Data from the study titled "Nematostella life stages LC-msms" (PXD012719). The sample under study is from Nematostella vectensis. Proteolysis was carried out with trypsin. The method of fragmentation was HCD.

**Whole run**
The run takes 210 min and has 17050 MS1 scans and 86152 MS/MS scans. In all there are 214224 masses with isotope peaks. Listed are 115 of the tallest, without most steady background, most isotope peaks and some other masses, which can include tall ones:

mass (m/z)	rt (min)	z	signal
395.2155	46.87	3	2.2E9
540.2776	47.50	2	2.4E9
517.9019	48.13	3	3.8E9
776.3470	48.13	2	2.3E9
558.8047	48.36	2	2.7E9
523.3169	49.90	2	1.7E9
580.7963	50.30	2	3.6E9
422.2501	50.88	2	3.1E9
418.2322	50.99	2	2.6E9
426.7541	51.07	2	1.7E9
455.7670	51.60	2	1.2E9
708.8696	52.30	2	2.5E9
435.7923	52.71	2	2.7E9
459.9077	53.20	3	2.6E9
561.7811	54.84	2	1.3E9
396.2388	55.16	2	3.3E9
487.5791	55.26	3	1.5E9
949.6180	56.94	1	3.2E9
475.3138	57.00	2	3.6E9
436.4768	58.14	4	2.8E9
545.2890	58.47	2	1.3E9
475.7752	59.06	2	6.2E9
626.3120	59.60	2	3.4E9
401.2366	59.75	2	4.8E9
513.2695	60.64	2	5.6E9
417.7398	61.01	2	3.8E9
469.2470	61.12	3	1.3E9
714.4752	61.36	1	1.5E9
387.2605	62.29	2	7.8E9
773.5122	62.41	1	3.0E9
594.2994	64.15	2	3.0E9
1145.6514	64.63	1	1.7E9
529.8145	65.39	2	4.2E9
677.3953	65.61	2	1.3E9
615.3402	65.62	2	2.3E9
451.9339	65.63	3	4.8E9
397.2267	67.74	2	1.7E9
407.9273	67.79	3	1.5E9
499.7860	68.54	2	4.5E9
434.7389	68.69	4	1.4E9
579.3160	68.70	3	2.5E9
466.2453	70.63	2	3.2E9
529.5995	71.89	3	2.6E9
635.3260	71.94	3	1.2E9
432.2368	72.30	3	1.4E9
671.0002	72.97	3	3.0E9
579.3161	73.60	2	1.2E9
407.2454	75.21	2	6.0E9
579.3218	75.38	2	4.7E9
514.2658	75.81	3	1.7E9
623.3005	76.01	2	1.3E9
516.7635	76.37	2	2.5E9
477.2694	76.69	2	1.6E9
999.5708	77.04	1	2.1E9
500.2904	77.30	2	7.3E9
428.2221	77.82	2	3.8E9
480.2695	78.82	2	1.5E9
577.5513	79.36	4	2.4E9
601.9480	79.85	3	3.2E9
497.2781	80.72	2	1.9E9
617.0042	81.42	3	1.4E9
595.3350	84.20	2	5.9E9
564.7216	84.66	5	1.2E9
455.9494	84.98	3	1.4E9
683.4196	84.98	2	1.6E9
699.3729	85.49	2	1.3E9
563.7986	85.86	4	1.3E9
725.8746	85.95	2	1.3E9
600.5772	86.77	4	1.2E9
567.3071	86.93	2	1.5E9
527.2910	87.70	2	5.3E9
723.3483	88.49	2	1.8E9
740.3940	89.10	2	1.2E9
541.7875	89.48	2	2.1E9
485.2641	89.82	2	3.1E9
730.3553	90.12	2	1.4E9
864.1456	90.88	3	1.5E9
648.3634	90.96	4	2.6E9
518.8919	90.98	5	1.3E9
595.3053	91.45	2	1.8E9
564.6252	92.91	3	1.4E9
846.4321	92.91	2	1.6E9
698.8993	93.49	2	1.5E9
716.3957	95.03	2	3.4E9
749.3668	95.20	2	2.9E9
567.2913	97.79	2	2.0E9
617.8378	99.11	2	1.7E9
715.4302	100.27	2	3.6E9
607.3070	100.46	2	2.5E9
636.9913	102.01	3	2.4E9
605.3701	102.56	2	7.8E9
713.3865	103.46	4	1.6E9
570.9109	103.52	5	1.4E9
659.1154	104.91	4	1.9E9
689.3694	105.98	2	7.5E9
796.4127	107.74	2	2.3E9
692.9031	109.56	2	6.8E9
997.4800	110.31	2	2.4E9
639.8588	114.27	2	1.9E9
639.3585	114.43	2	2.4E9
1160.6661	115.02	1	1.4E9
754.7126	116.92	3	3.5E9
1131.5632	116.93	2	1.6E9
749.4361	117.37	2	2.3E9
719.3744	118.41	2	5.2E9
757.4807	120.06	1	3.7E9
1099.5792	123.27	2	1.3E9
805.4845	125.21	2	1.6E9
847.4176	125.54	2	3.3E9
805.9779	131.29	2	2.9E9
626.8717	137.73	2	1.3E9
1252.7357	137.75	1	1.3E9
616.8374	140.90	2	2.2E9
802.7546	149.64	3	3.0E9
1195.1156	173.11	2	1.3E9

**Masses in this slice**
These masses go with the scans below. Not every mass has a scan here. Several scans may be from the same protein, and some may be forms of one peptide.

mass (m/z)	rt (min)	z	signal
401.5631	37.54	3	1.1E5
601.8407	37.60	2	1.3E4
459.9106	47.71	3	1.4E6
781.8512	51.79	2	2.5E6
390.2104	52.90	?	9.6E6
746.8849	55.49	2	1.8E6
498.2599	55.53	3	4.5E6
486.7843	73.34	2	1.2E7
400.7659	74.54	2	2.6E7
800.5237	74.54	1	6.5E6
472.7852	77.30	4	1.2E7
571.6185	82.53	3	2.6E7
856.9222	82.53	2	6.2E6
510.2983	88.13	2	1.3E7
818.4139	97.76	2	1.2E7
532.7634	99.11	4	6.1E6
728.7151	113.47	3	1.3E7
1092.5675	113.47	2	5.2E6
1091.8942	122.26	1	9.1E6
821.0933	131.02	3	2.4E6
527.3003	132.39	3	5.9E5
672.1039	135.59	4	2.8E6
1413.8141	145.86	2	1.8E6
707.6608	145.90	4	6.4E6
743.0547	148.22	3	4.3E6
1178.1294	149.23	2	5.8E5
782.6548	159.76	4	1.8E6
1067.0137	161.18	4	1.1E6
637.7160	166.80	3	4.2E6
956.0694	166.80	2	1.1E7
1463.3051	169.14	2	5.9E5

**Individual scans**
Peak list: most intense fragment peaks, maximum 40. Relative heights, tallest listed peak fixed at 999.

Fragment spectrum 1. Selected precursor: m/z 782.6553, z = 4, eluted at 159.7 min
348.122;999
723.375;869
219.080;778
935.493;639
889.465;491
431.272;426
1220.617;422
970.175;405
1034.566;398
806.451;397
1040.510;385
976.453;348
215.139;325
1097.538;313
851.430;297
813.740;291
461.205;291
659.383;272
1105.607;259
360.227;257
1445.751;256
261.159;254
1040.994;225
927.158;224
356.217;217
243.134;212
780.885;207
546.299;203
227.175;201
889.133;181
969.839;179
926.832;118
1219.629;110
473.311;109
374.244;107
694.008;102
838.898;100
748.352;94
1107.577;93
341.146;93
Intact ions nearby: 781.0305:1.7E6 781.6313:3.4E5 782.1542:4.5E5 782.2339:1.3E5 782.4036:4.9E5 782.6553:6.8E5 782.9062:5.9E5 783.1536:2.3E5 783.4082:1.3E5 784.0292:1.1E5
Proposed peptide: SMEIILFVIKEFDDPENAVEFLDKQR via the M+2 peak
Conf.: confident
Source protein: 26S proteasome non-ATPase regulatory subunit 13 (NEMVEDRAFT_v1g79078, A7RF73)
Assigned peaks:
m/z 431.272: y3
m/z 546.299: y4
m/z 659.383: y5
m/z 806.451: y6
m/z 935.493: y7
m/z 1034.566: y8
m/z 1105.607: y9
m/z 1219.629: y10
m/z 1445.751: y12
m/z 723.375: y12(2+)
m/z 780.885: y13(2+)
m/z 976.453: y16(2+)
m/z 1040.510: y17(2+)
m/z 694.008: y17(3+)
m/z 813.740: y20(3+)
m/z 851.430: y21(3+)
m/z 889.133: y22(3+)
m/z 926.832: y23(3+)
m/z 969.839: y24(3+)
m/z 219.080: b2
m/z 348.122: b3
m/z 461.205: b4
m/z 889.465: b15(2+)
m/z 215.139: internal EI-CO
m/z 227.175: internal II
m/z 243.134: internal EI
m/z 261.159: internal LF
m/z 341.146: internal PEN
m/z 356.217: internal EII
m/z 360.227: internal LFV
m/z 374.244: internal ILF
m/z 473.311: internal ILFV
m/z 927.158: y23(3+) 13C
m/z 970.175: y24(3+) 13C

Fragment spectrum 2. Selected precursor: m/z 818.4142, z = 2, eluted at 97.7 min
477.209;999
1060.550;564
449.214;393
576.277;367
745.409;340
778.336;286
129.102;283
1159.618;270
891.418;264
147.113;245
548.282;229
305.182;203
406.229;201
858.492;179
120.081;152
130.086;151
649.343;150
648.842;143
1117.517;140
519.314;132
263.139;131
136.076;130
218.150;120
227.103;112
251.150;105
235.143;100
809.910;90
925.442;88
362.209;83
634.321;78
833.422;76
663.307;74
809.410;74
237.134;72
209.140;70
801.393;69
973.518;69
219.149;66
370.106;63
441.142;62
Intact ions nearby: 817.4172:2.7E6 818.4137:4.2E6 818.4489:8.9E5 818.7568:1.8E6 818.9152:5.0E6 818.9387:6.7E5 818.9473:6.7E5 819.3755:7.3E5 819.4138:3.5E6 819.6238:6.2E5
Proposed peptide: (-17.03)-QDLHVSDLPELTSAK
Conf.: confident
Source protein: Electron transfer flavoprotein subunit alpha (NEMVEDRAFT_v1g181047, A7RR94)
Assigned peaks:
m/z 147.113: y1
m/z 218.150: y2
m/z 305.182: y3
m/z 406.229: y4
m/z 519.314: y5
m/z 745.409: y7
m/z 858.492: y8
m/z 973.518: y9
m/z 1060.550: y10
m/z 1159.618: y11
m/z 648.842: y12(2+)
m/z 477.209: b4
m/z 576.277: b5
m/z 663.307: b6
m/z 778.336: b7
m/z 891.418: b8
m/z 1117.517: b10
m/z 129.102: y1-H2O
m/z 130.086: y1-NH3
m/z 449.214: a4
m/z 548.282: a5
m/z 809.410: p-H2O(2+)
m/z 209.140: internal HV-CO
m/z 227.103: internal PE
m/z 237.134: internal HV
m/z 251.150: internal LH
m/z 649.343: y12(2+) 13C
m/z 809.910: p-H2O(2+) 13C

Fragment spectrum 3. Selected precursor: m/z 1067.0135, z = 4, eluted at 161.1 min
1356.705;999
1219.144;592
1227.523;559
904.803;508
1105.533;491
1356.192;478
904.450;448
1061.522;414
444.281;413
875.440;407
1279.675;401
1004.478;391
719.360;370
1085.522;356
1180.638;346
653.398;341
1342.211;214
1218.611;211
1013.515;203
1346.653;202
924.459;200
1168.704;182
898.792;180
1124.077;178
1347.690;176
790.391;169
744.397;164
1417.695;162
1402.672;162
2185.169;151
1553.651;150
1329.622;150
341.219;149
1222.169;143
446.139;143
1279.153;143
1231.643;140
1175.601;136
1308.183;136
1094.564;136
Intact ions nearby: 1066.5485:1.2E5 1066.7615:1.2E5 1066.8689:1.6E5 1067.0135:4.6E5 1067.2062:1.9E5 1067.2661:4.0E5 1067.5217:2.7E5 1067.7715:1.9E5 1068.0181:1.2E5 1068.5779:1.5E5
Proposed peptide: SHTFFVANYC(+57.02)PDNPGPN(+0.98)VNTELQIFNILHFALSMAER
Conf.: tentative
Runners-up: SHTFFVANYC(+57.02)PDNPGPNVNTELQIFNILHFALSMAER via the M+1 peak, doubtful; SHTFFVANYC(+57.02)PDNPGPNVN(+0.98)TELQIFNILHFALSMAER, doubtful; SHTFFVANYC(+57.02)PDNPGPNVNTELQIFN(+0.98)ILHFALSMAER, doubtful
Source protein: G domain-containing protein (NEMVEDRAFT_v1g218210, A7SVQ4), if the peptide is right
Assigned peaks under the best match:
m/z 924.459: y8
m/z 1061.522: y9
m/z 1124.077: y19(2+)
m/z 1279.675: y22(2+)
m/z 1308.183: y23(2+)
m/z 1356.705: y24(2+)
m/z 904.803: y24(3+)
m/z 1013.515: y27(3+)
m/z 719.360: b6
m/z 790.391: b7
m/z 1227.523: b10
m/z 1553.651: b13
m/z 1347.690: y24-H2O(2+)
m/z 341.219: internal NIL

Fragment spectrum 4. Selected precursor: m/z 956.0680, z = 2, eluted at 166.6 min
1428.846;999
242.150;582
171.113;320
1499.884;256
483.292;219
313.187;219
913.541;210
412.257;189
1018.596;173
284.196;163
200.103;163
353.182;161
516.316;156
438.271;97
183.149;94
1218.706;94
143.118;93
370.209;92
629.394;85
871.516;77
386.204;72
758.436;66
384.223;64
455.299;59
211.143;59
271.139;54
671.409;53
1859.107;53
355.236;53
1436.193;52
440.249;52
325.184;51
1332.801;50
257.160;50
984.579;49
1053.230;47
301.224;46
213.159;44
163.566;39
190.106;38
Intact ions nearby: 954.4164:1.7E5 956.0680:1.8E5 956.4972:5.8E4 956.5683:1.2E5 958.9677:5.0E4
Proposed peptide: AVLQAPISLFLEILQQK
Conf.: confident
Source protein: G domain-containing protein (NEMVEDRAFT_v1g218210, A7SVQ4)
Assigned peaks:
m/z 516.316: y4
m/z 629.394: y5
m/z 758.436: y6
m/z 871.516: y7
m/z 1018.596: y8
m/z 1218.706: y10
m/z 1428.846: y12
m/z 1499.884: y13
m/z 171.113: b2
m/z 284.196: b3
m/z 412.257: b4
m/z 483.292: b5
m/z 257.160: y2-H2O
m/z 386.204: y3-NH3
m/z 143.118: a2
m/z 455.299: a5
m/z 183.149: internal PI-CO
m/z 200.103: internal QA
m/z 211.143: internal PI
m/z 213.159: internal VL
m/z 242.150: internal LQ
m/z 313.187: internal LQA
m/z 355.236: internal ILQ
m/z 370.209: internal LQQ
m/z 671.409: internal PISLFL

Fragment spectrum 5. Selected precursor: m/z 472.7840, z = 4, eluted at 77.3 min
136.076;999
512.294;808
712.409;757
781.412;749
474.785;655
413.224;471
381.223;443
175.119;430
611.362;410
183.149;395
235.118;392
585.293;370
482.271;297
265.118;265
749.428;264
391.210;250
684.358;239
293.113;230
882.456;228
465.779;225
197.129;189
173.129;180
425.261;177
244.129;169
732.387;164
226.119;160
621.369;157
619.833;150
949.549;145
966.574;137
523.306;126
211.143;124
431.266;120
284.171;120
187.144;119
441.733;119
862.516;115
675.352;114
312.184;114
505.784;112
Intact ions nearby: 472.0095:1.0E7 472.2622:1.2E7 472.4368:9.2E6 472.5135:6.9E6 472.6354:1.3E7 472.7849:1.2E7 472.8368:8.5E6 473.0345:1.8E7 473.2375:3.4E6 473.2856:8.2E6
Proposed peptide: QTLRPIGISPITVVTHR
Conf.: fairly confident
Source protein: G domain-containing protein (NEMVEDRAFT_v1g218210, A7SVQ4)
Assigned peaks:
m/z 175.119: y1
m/z 413.224: y3
m/z 512.294: y4
m/z 611.362: y5
m/z 712.409: y6
m/z 966.574: b9
m/z 482.271: b4-NH3
m/z 749.428: b7-NH3
m/z 862.516: b8-NH3
m/z 431.266: b8-H2O(2+)
m/z 949.549: b9-NH3
m/z 474.785: b9-H2O(2+)
m/z 523.306: b10-H2O(2+)
m/z 183.149: internal PI-CO
m/z 211.143: internal PI

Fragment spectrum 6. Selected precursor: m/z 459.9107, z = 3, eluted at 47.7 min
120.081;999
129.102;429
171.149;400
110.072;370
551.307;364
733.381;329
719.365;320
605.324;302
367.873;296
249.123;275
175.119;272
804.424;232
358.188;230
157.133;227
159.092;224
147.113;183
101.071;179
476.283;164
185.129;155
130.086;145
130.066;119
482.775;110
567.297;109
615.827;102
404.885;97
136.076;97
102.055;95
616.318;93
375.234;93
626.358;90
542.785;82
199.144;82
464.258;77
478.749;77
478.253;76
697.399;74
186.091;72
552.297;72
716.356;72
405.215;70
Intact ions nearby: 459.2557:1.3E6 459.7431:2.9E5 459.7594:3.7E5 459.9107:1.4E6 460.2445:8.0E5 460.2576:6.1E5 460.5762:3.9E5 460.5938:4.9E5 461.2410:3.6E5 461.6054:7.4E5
Proposed peptide: FEHLRPHWQK
Conf.: fairly confident
Source protein: 26S proteasome non-ATPase regulatory subunit 13 (NEMVEDRAFT_v1g79078, A7RF73)
Assigned peaks:
m/z 147.113: y1
m/z 482.775: y7(2+)
m/z 551.307: y8(2+)
m/z 367.873: y8(3+)
m/z 615.827: y9(2+)
m/z 129.102: y1-H2O
m/z 130.086: y1-NH3
m/z 249.123: a2
m/z 101.071: imm. Q
m/z 102.055: imm. E
m/z 110.072: imm. H
m/z 120.081: imm. F
m/z 159.092: imm. W

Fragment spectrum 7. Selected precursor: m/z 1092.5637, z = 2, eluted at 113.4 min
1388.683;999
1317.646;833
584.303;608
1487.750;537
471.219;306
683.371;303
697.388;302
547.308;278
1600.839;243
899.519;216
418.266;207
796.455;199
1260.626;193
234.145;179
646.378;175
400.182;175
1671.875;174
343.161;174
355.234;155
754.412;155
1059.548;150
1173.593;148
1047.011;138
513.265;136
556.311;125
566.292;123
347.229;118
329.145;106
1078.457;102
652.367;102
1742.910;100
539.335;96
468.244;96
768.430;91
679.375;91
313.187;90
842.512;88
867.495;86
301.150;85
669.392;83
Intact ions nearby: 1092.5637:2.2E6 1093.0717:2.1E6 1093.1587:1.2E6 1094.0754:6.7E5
Proposed peptide: IGGDVAALVAGSNC(+57.02)GPVVEALSK
Conf.: fairly confident
Source protein: Electron transfer flavoprotein subunit alpha (NEMVEDRAFT_v1g181047, A7RR94)
Assigned peaks:
m/z 234.145: y2
m/z 347.229: y3
m/z 418.266: y4
m/z 547.308: y5
m/z 646.378: y6
m/z 899.519: y9
m/z 1059.548: y10
m/z 1173.593: y11
m/z 1260.626: y12
m/z 1317.646: y13
m/z 1388.683: y14
m/z 1487.750: y15
m/z 1600.839: y16
m/z 1671.875: y17
m/z 1742.910: y18
m/z 343.161: b4
m/z 513.265: b6
m/z 584.303: b7
m/z 697.388: b8
m/z 796.455: b9
m/z 867.495: b10
m/z 566.292: b7-H2O
m/z 679.375: b8-H2O
m/z 556.311: a7
m/z 669.392: a8
m/z 329.145: internal GGDV
m/z 355.234: internal VAAL

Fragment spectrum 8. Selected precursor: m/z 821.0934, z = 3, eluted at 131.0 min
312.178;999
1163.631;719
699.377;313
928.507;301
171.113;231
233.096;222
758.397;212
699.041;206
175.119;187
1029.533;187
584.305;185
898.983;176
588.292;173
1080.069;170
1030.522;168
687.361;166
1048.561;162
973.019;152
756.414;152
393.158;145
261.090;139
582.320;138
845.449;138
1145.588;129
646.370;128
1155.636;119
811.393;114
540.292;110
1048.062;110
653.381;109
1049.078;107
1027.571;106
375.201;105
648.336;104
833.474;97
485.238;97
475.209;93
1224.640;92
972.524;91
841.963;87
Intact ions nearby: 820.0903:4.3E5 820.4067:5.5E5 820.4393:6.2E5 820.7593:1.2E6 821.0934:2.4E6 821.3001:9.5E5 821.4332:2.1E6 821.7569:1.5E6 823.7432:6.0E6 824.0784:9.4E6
Proposed peptide: VAMTNFMNFLKPGGWLIIDHR via the M+1 peak
Conf.: confident
Source protein: Glycine N-methyltransferase (NEMVEDRAFT_v1g173936, A7SSQ7)
Assigned peaks:
m/z 175.119: y1
m/z 312.178: y2
m/z 540.292: y4
m/z 653.381: y5
m/z 1163.631: y10
m/z 582.320: y10(2+)
m/z 646.370: y11(2+)
m/z 833.474: y14(2+)
m/z 898.983: y15(2+)
m/z 972.524: y16(2+)
m/z 1029.533: y17(2+)
m/z 1080.069: y18(2+)
m/z 1145.588: y19(2+)
m/z 171.113: b2
m/z 1048.561: y9-H2O
m/z 233.096: internal MT
m/z 375.201: internal NFL
m/z 393.158: internal NFM
m/z 973.019: y16(2+) 13C

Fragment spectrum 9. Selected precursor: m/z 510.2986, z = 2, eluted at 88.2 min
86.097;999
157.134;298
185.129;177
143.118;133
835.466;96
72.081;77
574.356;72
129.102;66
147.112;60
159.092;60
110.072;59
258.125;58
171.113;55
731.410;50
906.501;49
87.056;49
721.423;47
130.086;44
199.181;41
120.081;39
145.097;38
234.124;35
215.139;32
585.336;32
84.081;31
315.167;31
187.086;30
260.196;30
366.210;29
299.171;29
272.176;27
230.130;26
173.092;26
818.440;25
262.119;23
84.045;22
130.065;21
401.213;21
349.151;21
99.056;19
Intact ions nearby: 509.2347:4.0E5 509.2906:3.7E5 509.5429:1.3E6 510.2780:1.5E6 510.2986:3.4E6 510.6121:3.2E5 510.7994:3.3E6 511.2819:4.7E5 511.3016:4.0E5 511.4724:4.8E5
Proposed peptide: LANFSNLLK
Conf.: confident
Source protein: Glycine N-methyltransferase (NEMVEDRAFT_v1g173936, A7SSQ7)
Assigned peaks:
m/z 147.112: y1
m/z 260.196: y2
m/z 574.356: y5
m/z 721.423: y6
m/z 835.466: y7
m/z 906.501: y8
m/z 185.129: b2
m/z 299.171: b3
m/z 129.102: y1-H2O
m/z 130.086: y1-NH3
m/z 818.440: y7-NH3
m/z 157.134: a2
m/z 234.124: internal NF-CO
m/z 262.119: internal NF
m/z 315.167: internal SNL
m/z 349.151: internal NFS
m/z 84.081: imm. K-NH3
m/z 86.097: imm. L/I
m/z 87.056: imm. N
m/z 120.081: imm. F

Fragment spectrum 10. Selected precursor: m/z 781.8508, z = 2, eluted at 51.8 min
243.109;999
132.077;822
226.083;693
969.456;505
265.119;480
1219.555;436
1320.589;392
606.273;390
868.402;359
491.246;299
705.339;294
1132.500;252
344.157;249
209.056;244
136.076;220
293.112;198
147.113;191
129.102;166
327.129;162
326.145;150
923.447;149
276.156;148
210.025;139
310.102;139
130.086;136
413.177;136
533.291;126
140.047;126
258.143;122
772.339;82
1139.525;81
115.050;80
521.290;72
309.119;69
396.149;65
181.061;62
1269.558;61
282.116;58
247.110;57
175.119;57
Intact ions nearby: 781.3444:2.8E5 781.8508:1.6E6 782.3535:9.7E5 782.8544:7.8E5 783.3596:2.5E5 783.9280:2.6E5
Proposed peptide: NQTSYTYVDNTEK
Conf.: confident
Source protein: G domain-containing protein (NEMVEDRAFT_v1g218210, A7SVQ4)
Assigned peaks:
m/z 147.113: y1
m/z 276.156: y2
m/z 491.246: y4
m/z 606.273: y5
m/z 705.339: y6
m/z 868.402: y7
m/z 969.456: y8
m/z 1132.500: y9
m/z 1219.555: y10
m/z 1320.589: y11
m/z 243.109: b2
m/z 344.157: b3
m/z 129.102: y1-H2O
m/z 130.086: y1-NH3
m/z 258.143: y2-H2O
m/z 226.083: b2-NH3
m/z 326.145: b3-H2O
m/z 327.129: b3-NH3
m/z 413.177: b4-H2O
m/z 1269.558: b11-H2O
m/z 247.110: internal YT-H2O
m/z 265.119: internal YT
m/z 136.076: imm. Y

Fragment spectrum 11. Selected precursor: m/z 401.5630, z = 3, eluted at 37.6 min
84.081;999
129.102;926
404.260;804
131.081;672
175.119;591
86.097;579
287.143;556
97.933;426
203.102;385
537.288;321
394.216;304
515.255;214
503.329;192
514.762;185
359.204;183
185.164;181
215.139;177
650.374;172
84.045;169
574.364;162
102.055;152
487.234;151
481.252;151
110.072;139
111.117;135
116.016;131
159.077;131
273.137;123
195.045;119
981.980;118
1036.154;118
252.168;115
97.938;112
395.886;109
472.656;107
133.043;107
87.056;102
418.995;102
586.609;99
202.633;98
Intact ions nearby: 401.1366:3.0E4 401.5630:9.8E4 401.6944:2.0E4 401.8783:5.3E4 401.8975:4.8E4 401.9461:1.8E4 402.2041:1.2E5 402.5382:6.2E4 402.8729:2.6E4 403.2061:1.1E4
Proposed peptide: KLEEEAVTKR
Conf.: confident
Source protein: G domain-containing protein (NEMVEDRAFT_v1g218210, A7SVQ4)
Assigned peaks:
m/z 175.119: y1
m/z 404.260: y3
m/z 202.633: y3(2+)
m/z 503.329: y4
m/z 252.168: y4(2+)
m/z 574.364: y5
m/z 481.252: y8(2+)
m/z 395.886: p-NH3(3+)
m/z 84.045: imm. E-H2O
m/z 84.081: imm. K-NH3
m/z 86.097: imm. L/I
m/z 102.055: imm. E

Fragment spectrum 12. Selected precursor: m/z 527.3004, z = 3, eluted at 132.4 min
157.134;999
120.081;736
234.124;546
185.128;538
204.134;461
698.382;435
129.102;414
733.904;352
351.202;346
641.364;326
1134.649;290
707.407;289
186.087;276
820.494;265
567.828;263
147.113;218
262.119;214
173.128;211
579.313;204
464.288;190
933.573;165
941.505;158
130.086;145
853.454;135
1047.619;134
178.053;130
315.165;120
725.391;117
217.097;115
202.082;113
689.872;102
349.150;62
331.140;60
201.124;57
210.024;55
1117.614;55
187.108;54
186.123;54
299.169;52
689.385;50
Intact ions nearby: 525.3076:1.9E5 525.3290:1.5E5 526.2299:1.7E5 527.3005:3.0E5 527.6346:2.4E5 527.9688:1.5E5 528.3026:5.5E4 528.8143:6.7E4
Compared with scan 9, this peptide measures about 560.30 Da heavier. Recurring here: scan 9's b2, b3 and y1. Shifted by that mass: scan 9's y2 to 820.494 (y7 here), y5 to 1134.649 (y10 here).
Proposed peptide: LANFSNLLKDIFGK
Conf.: confident
Source protein: Glycine N-methyltransferase (NEMVEDRAFT_v1g173936, A7SSQ7)
Assigned peaks:
m/z 147.113: y1
m/z 204.134: y2
m/z 351.202: y3
m/z 464.288: y4
m/z 579.313: y5
m/z 707.407: y6
m/z 820.494: y7
m/z 933.573: y8
m/z 1047.619: y9
m/z 1134.649: y10
m/z 567.828: y10(2+)
m/z 641.364: y11(2+)
m/z 698.382: y12(2+)
m/z 733.904: y13(2+)
m/z 185.128: b2
m/z 299.169: b3
m/z 129.102: y1-H2O
m/z 130.086: y1-NH3
m/z 186.123: y2-H2O
m/z 187.108: y2-NH3
m/z 1117.614: y10-NH3
m/z 689.872: y12-NH3(2+)
m/z 725.391: y13-NH3(2+)
m/z 157.134: a2
m/z 186.087: internal AN
m/z 202.082: internal SN
m/z 234.124: internal NF-CO
m/z 262.119: internal NF
m/z 315.165: internal SNL
m/z 331.140: internal NFS-H2O
m/z 349.150: internal NFS
m/z 120.081: imm. F

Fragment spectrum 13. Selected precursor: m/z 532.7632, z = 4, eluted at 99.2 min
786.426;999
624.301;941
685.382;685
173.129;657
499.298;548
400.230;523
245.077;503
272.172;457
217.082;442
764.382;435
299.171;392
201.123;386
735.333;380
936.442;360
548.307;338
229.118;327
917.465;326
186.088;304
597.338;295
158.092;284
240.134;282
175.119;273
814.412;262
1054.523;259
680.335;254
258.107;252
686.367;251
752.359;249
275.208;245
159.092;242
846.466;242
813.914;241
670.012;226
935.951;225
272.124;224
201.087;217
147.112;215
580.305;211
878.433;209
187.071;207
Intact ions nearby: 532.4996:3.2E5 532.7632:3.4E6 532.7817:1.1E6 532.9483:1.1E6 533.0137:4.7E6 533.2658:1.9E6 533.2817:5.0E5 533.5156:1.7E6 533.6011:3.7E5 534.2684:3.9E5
Proposed peptide: GSIDEVDKVMHMTWVQPR
Conf.: confident
Source protein: 26S proteasome non-ATPase regulatory subunit 13 (NEMVEDRAFT_v1g79078, A7RF73)
Assigned peaks:
m/z 175.119: y1
m/z 272.172: y2
m/z 400.230: y3
m/z 499.298: y4
m/z 685.382: y5
m/z 786.426: y6
m/z 917.465: y7
m/z 1054.523: y8
m/z 764.382: y12(2+)
m/z 813.914: y13(2+)
m/z 878.433: y14(2+)
m/z 935.951: y15(2+)
m/z 624.301: y15(3+)
m/z 158.092: y1-NH3
m/z 240.134: b3-H2O
m/z 173.129: internal SI-CO
m/z 201.123: internal SI
m/z 217.082: internal DE-CO
m/z 229.118: internal ID
m/z 245.077: internal DE
m/z 159.092: imm. W
m/z 814.412: y13(2+) 13C

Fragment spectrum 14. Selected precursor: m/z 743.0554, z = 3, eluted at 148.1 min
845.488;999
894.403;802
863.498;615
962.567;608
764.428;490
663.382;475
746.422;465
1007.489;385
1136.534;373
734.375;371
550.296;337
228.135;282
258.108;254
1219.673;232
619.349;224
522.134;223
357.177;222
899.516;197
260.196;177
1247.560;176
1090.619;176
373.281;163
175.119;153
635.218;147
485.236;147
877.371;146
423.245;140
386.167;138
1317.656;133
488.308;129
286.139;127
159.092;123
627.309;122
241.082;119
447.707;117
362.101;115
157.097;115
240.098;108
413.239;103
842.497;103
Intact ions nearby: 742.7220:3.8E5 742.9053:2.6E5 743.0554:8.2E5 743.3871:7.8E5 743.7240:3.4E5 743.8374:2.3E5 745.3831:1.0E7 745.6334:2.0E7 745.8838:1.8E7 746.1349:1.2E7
Proposed peptide: (+43.01)-IGGDVAALVAGSNC(+57.02)GPVVEALSK
Conf.: doubtful
Source protein: Electron transfer flavoprotein subunit alpha (NEMVEDRAFT_v1g181047, A7RR94), if the peptide is right
Assigned peaks:
m/z 842.497: y8
m/z 899.516: y9
m/z 1317.656: y13
m/z 157.097: b1
m/z 386.167: b4
m/z 485.236: b5
m/z 627.309: b7
m/z 413.239: y8-NH3(2+)

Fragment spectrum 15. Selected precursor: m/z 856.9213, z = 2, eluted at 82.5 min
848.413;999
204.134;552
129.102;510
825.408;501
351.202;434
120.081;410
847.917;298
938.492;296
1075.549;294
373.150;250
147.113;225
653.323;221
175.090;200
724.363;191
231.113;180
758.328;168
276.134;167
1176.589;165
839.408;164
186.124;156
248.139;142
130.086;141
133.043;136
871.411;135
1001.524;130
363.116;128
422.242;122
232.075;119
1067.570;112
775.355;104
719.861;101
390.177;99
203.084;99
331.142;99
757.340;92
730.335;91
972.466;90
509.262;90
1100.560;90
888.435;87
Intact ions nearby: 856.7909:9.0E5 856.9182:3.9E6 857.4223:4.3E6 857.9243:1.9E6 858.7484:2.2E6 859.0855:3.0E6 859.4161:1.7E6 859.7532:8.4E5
Proposed peptide: QFNFTHITAGSSAFGK
Conf.: confident
Source protein: Electron transfer flavoprotein subunit alpha (NEMVEDRAFT_v1g181047, A7RR94)
Assigned peaks:
m/z 147.113: y1
m/z 204.134: y2
m/z 351.202: y3
m/z 422.242: y4
m/z 653.323: y7
m/z 724.363: y8
m/z 825.408: y9
m/z 938.492: y10
m/z 1075.549: y11
m/z 1176.589: y12
m/z 276.134: b2
m/z 390.177: b3
m/z 775.355: b6
m/z 888.435: b7
m/z 129.102: y1-H2O
m/z 130.086: y1-NH3
m/z 186.124: y2-H2O
m/z 373.150: b3-NH3
m/z 757.340: b6-H2O
m/z 758.328: b6-NH3
m/z 871.411: b7-NH3
m/z 248.139: a2
m/z 847.917: p-H2O(2+)
m/z 848.413: p-NH3(2+)
m/z 120.081: imm. F

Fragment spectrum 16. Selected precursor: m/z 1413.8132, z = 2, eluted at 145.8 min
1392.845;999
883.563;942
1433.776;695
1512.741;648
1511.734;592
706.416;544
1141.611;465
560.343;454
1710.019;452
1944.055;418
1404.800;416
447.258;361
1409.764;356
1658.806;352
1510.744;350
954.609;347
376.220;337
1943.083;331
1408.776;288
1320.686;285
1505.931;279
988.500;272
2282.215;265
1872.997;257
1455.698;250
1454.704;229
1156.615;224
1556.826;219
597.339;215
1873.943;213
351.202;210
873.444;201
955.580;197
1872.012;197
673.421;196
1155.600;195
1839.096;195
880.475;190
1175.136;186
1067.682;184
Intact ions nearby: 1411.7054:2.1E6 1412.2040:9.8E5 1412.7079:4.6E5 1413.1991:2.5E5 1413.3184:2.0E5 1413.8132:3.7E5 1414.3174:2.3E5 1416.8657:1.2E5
Proposed peptide: ILVAQNDAYKGFLPEVLAPLILATQK via the M+1 peak
Conf.: fairly confident
Source protein: Electron transfer flavoprotein subunit alpha (NEMVEDRAFT_v1g181047, A7RR94)
Assigned peaks:
m/z 376.220: y3
m/z 447.258: y4
m/z 560.343: y5
m/z 673.421: y6
m/z 883.563: y8
m/z 954.609: y9
m/z 1067.682: y10
m/z 1392.845: y13
m/z 1505.931: y14
m/z 1710.019: y16
m/z 988.500: b9
m/z 1320.686: b12
m/z 1433.776: b13
m/z 1872.012: b17
m/z 1943.083: b18
m/z 1155.600: b11-H2O
m/z 1156.615: b11-NH3
m/z 1404.800: p-NH3(2+)

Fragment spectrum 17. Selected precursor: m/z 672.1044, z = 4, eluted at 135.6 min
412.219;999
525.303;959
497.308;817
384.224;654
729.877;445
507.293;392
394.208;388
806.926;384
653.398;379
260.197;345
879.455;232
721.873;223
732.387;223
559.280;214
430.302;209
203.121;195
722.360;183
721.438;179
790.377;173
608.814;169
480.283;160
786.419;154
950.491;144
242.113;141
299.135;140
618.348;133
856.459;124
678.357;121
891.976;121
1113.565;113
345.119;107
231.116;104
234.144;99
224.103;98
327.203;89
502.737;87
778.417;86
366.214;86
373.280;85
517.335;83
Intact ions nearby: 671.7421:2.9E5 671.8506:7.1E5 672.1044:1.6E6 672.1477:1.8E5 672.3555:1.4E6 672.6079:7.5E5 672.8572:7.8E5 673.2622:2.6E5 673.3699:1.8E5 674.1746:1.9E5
Proposed peptide: MVAPDLYIAVGISGAIQHLAGMKDSK
Conf.: fairly confident
Source protein: Electron transfer flavoprotein subunit alpha (NEMVEDRAFT_v1g181047, A7RR94)
Assigned peaks:
m/z 234.144: y2
m/z 678.357: y13(2+)
m/z 721.873: y14(2+)
m/z 778.417: y15(2+)
m/z 806.926: y16(2+)
m/z 856.459: y17(2+)
m/z 891.976: y18(2+)
m/z 231.116: b2
m/z 790.377: b7
m/z 203.121: a2

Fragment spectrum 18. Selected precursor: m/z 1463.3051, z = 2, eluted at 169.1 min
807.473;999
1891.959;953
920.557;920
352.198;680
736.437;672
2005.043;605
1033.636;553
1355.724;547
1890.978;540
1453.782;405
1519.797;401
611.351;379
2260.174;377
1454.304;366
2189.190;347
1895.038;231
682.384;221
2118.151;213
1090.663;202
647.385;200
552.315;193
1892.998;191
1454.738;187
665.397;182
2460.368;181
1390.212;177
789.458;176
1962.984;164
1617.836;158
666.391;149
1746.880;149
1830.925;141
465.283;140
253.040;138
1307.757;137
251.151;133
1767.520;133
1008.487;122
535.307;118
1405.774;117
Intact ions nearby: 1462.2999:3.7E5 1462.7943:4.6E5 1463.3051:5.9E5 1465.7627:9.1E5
Proposed peptide: TLHLSLAALLGSEVYNFGELLAHDVLK via the M+2 peak
Conf.: fairly confident
Runners-up: TLHLSLAALLGSEVYN(+0.98)FGELLAHDVLK via the M+1 peak, doubtful
The extra dalton could be deamidation or an isotope peak.
Source protein: 26S proteasome non-ATPase regulatory subunit 13 (NEMVEDRAFT_v1g79078, A7RF73)
Assigned peaks under the best match:
m/z 611.351: y5
m/z 682.384: y6
m/z 1355.724: y12
m/z 1890.978: y17
m/z 352.198: b3
m/z 465.283: b4
m/z 552.315: b5
m/z 665.397: b6
m/z 736.437: b7
m/z 807.473: b8
m/z 920.557: b9
m/z 1033.636: b10
m/z 1090.663: b11
m/z 647.385: b6-H2O
m/z 789.458: b8-H2O
m/z 1453.782: p-NH3(2+)
m/z 251.151: internal LH

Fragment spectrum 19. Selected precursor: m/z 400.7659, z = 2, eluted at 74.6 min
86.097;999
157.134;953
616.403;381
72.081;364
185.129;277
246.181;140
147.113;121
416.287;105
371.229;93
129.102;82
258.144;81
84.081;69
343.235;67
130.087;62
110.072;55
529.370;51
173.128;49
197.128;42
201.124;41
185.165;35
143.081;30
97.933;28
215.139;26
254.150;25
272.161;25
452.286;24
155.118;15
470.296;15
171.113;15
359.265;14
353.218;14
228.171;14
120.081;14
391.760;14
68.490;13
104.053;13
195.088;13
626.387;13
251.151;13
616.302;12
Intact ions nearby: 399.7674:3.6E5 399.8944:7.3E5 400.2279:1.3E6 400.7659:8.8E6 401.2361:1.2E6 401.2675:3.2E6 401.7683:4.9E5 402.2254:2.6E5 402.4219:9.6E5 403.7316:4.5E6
Proposed peptide: ALSLGLVK
Conf.: confident
Source protein: 26S proteasome non-ATPase regulatory subunit 13 (NEMVEDRAFT_v1g79078, A7RF73)
Assigned peaks:
m/z 147.113: y1
m/z 246.181: y2
m/z 359.265: y3
m/z 416.287: y4
m/z 529.370: y5
m/z 616.403: y6
m/z 185.129: b2
m/z 272.161: b3
m/z 129.102: y1-H2O
m/z 130.087: y1-NH3
m/z 228.171: y2-H2O
m/z 254.150: b3-H2O
m/z 157.134: a2
m/z 391.760: p-H2O(2+)
m/z 171.113: internal LG
m/z 173.128: internal LS-CO
m/z 201.124: internal LS
m/z 258.144: internal SLG
m/z 371.229: internal LSLG
m/z 72.081: imm. V
m/z 84.081: imm. K-NH3
m/z 86.097: imm. L/I

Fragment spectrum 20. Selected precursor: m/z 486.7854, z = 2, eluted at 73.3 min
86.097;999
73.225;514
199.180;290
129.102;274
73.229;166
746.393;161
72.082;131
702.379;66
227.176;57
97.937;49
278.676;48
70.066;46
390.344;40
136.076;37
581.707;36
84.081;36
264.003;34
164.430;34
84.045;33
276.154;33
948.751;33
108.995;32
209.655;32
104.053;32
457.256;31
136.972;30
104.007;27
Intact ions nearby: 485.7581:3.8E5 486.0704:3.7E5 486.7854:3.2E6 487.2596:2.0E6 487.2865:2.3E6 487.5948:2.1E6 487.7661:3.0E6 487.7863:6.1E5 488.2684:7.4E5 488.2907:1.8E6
Proposed peptide: unassigned

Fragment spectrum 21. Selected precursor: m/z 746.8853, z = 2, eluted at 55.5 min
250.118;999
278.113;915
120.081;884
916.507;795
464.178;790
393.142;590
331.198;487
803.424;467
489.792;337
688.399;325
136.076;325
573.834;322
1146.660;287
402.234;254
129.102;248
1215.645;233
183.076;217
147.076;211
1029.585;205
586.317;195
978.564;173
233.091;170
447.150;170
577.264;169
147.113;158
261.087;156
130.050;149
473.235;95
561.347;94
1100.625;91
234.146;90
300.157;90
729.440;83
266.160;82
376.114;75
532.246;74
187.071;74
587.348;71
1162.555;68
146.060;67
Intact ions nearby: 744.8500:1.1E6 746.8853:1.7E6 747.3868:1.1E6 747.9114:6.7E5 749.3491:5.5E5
Proposed peptide: NYDAIIDTGKAPSK
Conf.: confident
Source protein: Glycine N-methyltransferase (NEMVEDRAFT_v1g173936, A7SSQ7)
Assigned peaks:
m/z 147.113: y1
m/z 234.146: y2
m/z 331.198: y3
m/z 402.234: y4
m/z 587.348: y6
m/z 688.399: y7
m/z 803.424: y8
m/z 916.507: y9
m/z 1029.585: y10
m/z 1100.625: y11
m/z 1215.645: y12
m/z 278.113: b2
m/z 393.142: b3
m/z 464.178: b4
m/z 577.264: b5
m/z 1162.555: b11
m/z 129.102: y1-H2O
m/z 261.087: b2-NH3
m/z 376.114: b3-NH3
m/z 447.150: b4-NH3
m/z 250.118: a2
m/z 187.071: internal DA
m/z 300.157: internal DAI
m/z 136.076: imm. Y

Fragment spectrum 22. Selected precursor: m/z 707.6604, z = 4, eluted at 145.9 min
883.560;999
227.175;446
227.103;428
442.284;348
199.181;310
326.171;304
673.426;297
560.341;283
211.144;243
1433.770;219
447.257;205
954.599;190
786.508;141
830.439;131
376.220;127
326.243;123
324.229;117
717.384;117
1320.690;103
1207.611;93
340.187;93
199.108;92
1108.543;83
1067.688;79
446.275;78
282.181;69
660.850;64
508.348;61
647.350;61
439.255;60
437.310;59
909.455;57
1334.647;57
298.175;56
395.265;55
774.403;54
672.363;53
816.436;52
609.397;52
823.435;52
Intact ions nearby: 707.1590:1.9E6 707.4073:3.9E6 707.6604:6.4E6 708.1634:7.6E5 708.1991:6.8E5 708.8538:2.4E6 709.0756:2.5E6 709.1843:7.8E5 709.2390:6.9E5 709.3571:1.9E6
Proposed peptide: ILVAQNDAYKGFLPEVLAPLILATQK via the M+2 peak
Conf.: confident
Source protein: Electron transfer flavoprotein subunit alpha (NEMVEDRAFT_v1g181047, A7RR94)
Assigned peaks:
m/z 376.220: y3
m/z 447.257: y4
m/z 560.341: y5
m/z 673.426: y6
m/z 786.508: y7
m/z 883.560: y8
m/z 442.284: y8(2+)
m/z 954.599: y9
m/z 1067.688: y10
m/z 227.175: b2
m/z 326.243: b3
m/z 1320.690: b12
m/z 660.850: b12(2+)
m/z 1433.770: b13
m/z 830.439: b15(2+)
m/z 199.181: a2
m/z 199.108: internal PE-CO
m/z 211.144: internal LP
m/z 227.103: internal PE
m/z 282.181: internal LAP
m/z 324.229: internal PLI
m/z 326.171: internal PEV
m/z 340.187: internal LPE
m/z 395.265: internal LAPL
m/z 437.310: internal PLIL
m/z 439.255: internal LPEV
m/z 446.275: internal KGFL
m/z 508.348: internal PLILA
m/z 609.397: internal PLILAT

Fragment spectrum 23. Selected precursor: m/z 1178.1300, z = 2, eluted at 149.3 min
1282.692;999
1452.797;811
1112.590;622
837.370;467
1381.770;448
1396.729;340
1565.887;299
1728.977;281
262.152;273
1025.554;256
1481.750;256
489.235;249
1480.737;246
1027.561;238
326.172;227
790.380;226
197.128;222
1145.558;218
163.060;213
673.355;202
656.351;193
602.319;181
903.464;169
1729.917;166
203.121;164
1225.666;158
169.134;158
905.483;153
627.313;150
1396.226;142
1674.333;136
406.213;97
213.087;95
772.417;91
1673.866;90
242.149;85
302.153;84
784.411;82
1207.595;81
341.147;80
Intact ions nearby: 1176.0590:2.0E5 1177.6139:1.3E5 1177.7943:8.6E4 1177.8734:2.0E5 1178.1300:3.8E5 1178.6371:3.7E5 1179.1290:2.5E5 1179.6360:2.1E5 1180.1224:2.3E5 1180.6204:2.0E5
Proposed peptide: MVAPDLYIAVGISGAIQHLAGMK
Conf.: confident
Source protein: Electron transfer flavoprotein subunit alpha (NEMVEDRAFT_v1g181047, A7RR94)
Assigned peaks:
m/z 406.213: y4
m/z 656.351: y6
m/z 784.411: y7
m/z 1025.554: y10
m/z 1112.590: y11
m/z 1225.666: y12
m/z 1282.692: y13
m/z 1381.770: y14
m/z 1452.797: y15
m/z 1565.887: y16
m/z 1027.561: y20(2+)
m/z 302.153: b3
m/z 627.313: b6
m/z 790.380: b7
m/z 903.464: b8
m/z 203.121: a2
m/z 213.087: internal PD
m/z 242.149: internal IQ
m/z 326.172: internal PDL
m/z 489.235: internal PDLY
m/z 602.319: internal PDLYI
m/z 673.355: internal PDLYIA

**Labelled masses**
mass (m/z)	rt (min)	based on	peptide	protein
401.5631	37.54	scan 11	KLEEEAVTKR	G domain-containing protein (A7SVQ4)
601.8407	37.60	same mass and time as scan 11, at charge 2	KLEEEAVTKR	G domain-containing protein (A7SVQ4)
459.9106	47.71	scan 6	FEHLRPHWQK	26S proteasome non-ATPase regulatory subunit 13 (A7RF73)
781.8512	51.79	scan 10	NQTSYTYVDNTEK	G domain-containing protein (A7SVQ4)
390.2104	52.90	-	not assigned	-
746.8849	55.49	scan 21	NYDAIIDTGKAPSK	Glycine N-methyltransferase (A7SSQ7)
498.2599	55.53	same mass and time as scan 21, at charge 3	NYDAIIDTGKAPSK	Glycine N-methyltransferase (A7SSQ7)
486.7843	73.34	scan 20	not assigned	-
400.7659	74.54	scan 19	ALSLGLVK	26S proteasome non-ATPase regulatory subunit 13 (A7RF73)
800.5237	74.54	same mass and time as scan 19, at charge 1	ALSLGLVK	26S proteasome non-ATPase regulatory subunit 13 (A7RF73)
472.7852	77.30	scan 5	QTLRPIGISPITVVTHR	G domain-containing protein (A7SVQ4)
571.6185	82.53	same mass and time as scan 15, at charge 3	QFNFTHITAGSSAFGK	Electron transfer flavoprotein subunit alpha (A7RR94)
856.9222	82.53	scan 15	QFNFTHITAGSSAFGK	Electron transfer flavoprotein subunit alpha (A7RR94)
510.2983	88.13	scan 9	LANFSNLLK	Glycine N-methyltransferase (A7SSQ7)
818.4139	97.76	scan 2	(-17.03)-QDLHVSDLPELTSAK	Electron transfer flavoprotein subunit alpha (A7RR94)
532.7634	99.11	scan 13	GSIDEVDKVMHMTWVQPR	26S proteasome non-ATPase regulatory subunit 13 (A7RF73)
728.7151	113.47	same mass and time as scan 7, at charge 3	IGGDVAALVAGSNC(+57.02)GPVVEALSK	Electron transfer flavoprotein subunit alpha (A7RR94)
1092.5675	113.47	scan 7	IGGDVAALVAGSNC(+57.02)GPVVEALSK	Electron transfer flavoprotein subunit alpha (A7RR94)
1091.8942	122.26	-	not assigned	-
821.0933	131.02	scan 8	VAMTNFMNFLKPGGWLIIDHR via the M+1 peak	Glycine N-methyltransferase (A7SSQ7)
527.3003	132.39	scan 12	LANFSNLLKDIFGK	Glycine N-methyltransferase (A7SSQ7)
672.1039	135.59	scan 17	MVAPDLYIAVGISGAIQHLAGMKDSK	Electron transfer flavoprotein subunit alpha (A7RR94)
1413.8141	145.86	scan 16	ILVAQNDAYKGFLPEVLAPLILATQK via the M+1 peak	Electron transfer flavoprotein subunit alpha (A7RR94)
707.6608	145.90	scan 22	ILVAQNDAYKGFLPEVLAPLILATQK via the M+2 peak	Electron transfer flavoprotein subunit alpha (A7RR94)
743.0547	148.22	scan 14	(+43.01)-IGGDVAALVAGSNC(+57.02)GPVVEALSK (only a guess)	Electron transfer flavoprotein subunit alpha (A7RR94), if the peptide is right
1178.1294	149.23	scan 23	MVAPDLYIAVGISGAIQHLAGMK	Electron transfer flavoprotein subunit alpha (A7RR94)
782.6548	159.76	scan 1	SMEIILFVIKEFDDPENAVEFLDKQR via the M+2 peak	26S proteasome non-ATPase regulatory subunit 13 (A7RF73)
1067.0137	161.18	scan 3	SHTFFVANYC(+57.02)PDNPGPN(+0.98)VNTELQIFNILHFALSMAER (only a guess)	G domain-containing protein (A7SVQ4), if the peptide is right
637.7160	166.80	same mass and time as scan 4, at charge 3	AVLQAPISLFLEILQQK	G domain-containing protein (A7SVQ4)
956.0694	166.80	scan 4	AVLQAPISLFLEILQQK	G domain-containing protein (A7SVQ4)
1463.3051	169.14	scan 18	TLHLSLAALLGSEVYNFGELLAHDVLK via the M+2 peak	26S proteasome non-ATPase regulatory subunit 13 (A7RF73)

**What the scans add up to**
- Scans 1, 6, 13, 18 and 19: 5 peptides of 26S proteasome non-ATPase regulatory subunit 13 (NEMVEDRAFT_v1g79078, A7RF73). These scans cover residues 76-101, 197-223, 248-257 and 314-339 of its 376 residues.
- Scans 2, 7, 15, 16, 17, 22 and 23: 6 peptides of Electron transfer flavoprotein subunit alpha (NEMVEDRAFT_v1g181047, A7RR94). These scans cover residues 54-76, 83-124, 210-224 and 277-302 of its 338 residues. Scan 14 may belong here too.
- Scans 4, 5, 10 and 11: 4 peptides of G domain-containing protein (NEMVEDRAFT_v1g218210, A7SVQ4). These scans cover residues 8-20, 94-103, 272-288 and 381-397 of its 452 residues. Scan 3 may belong here too.
- Scans 8, 9, 12 and 21: 4 peptides of Glycine N-methyltransferase (NEMVEDRAFT_v1g173936, A7SSQ7). These scans cover residues 157-191 and 248-261 of its 301 residues.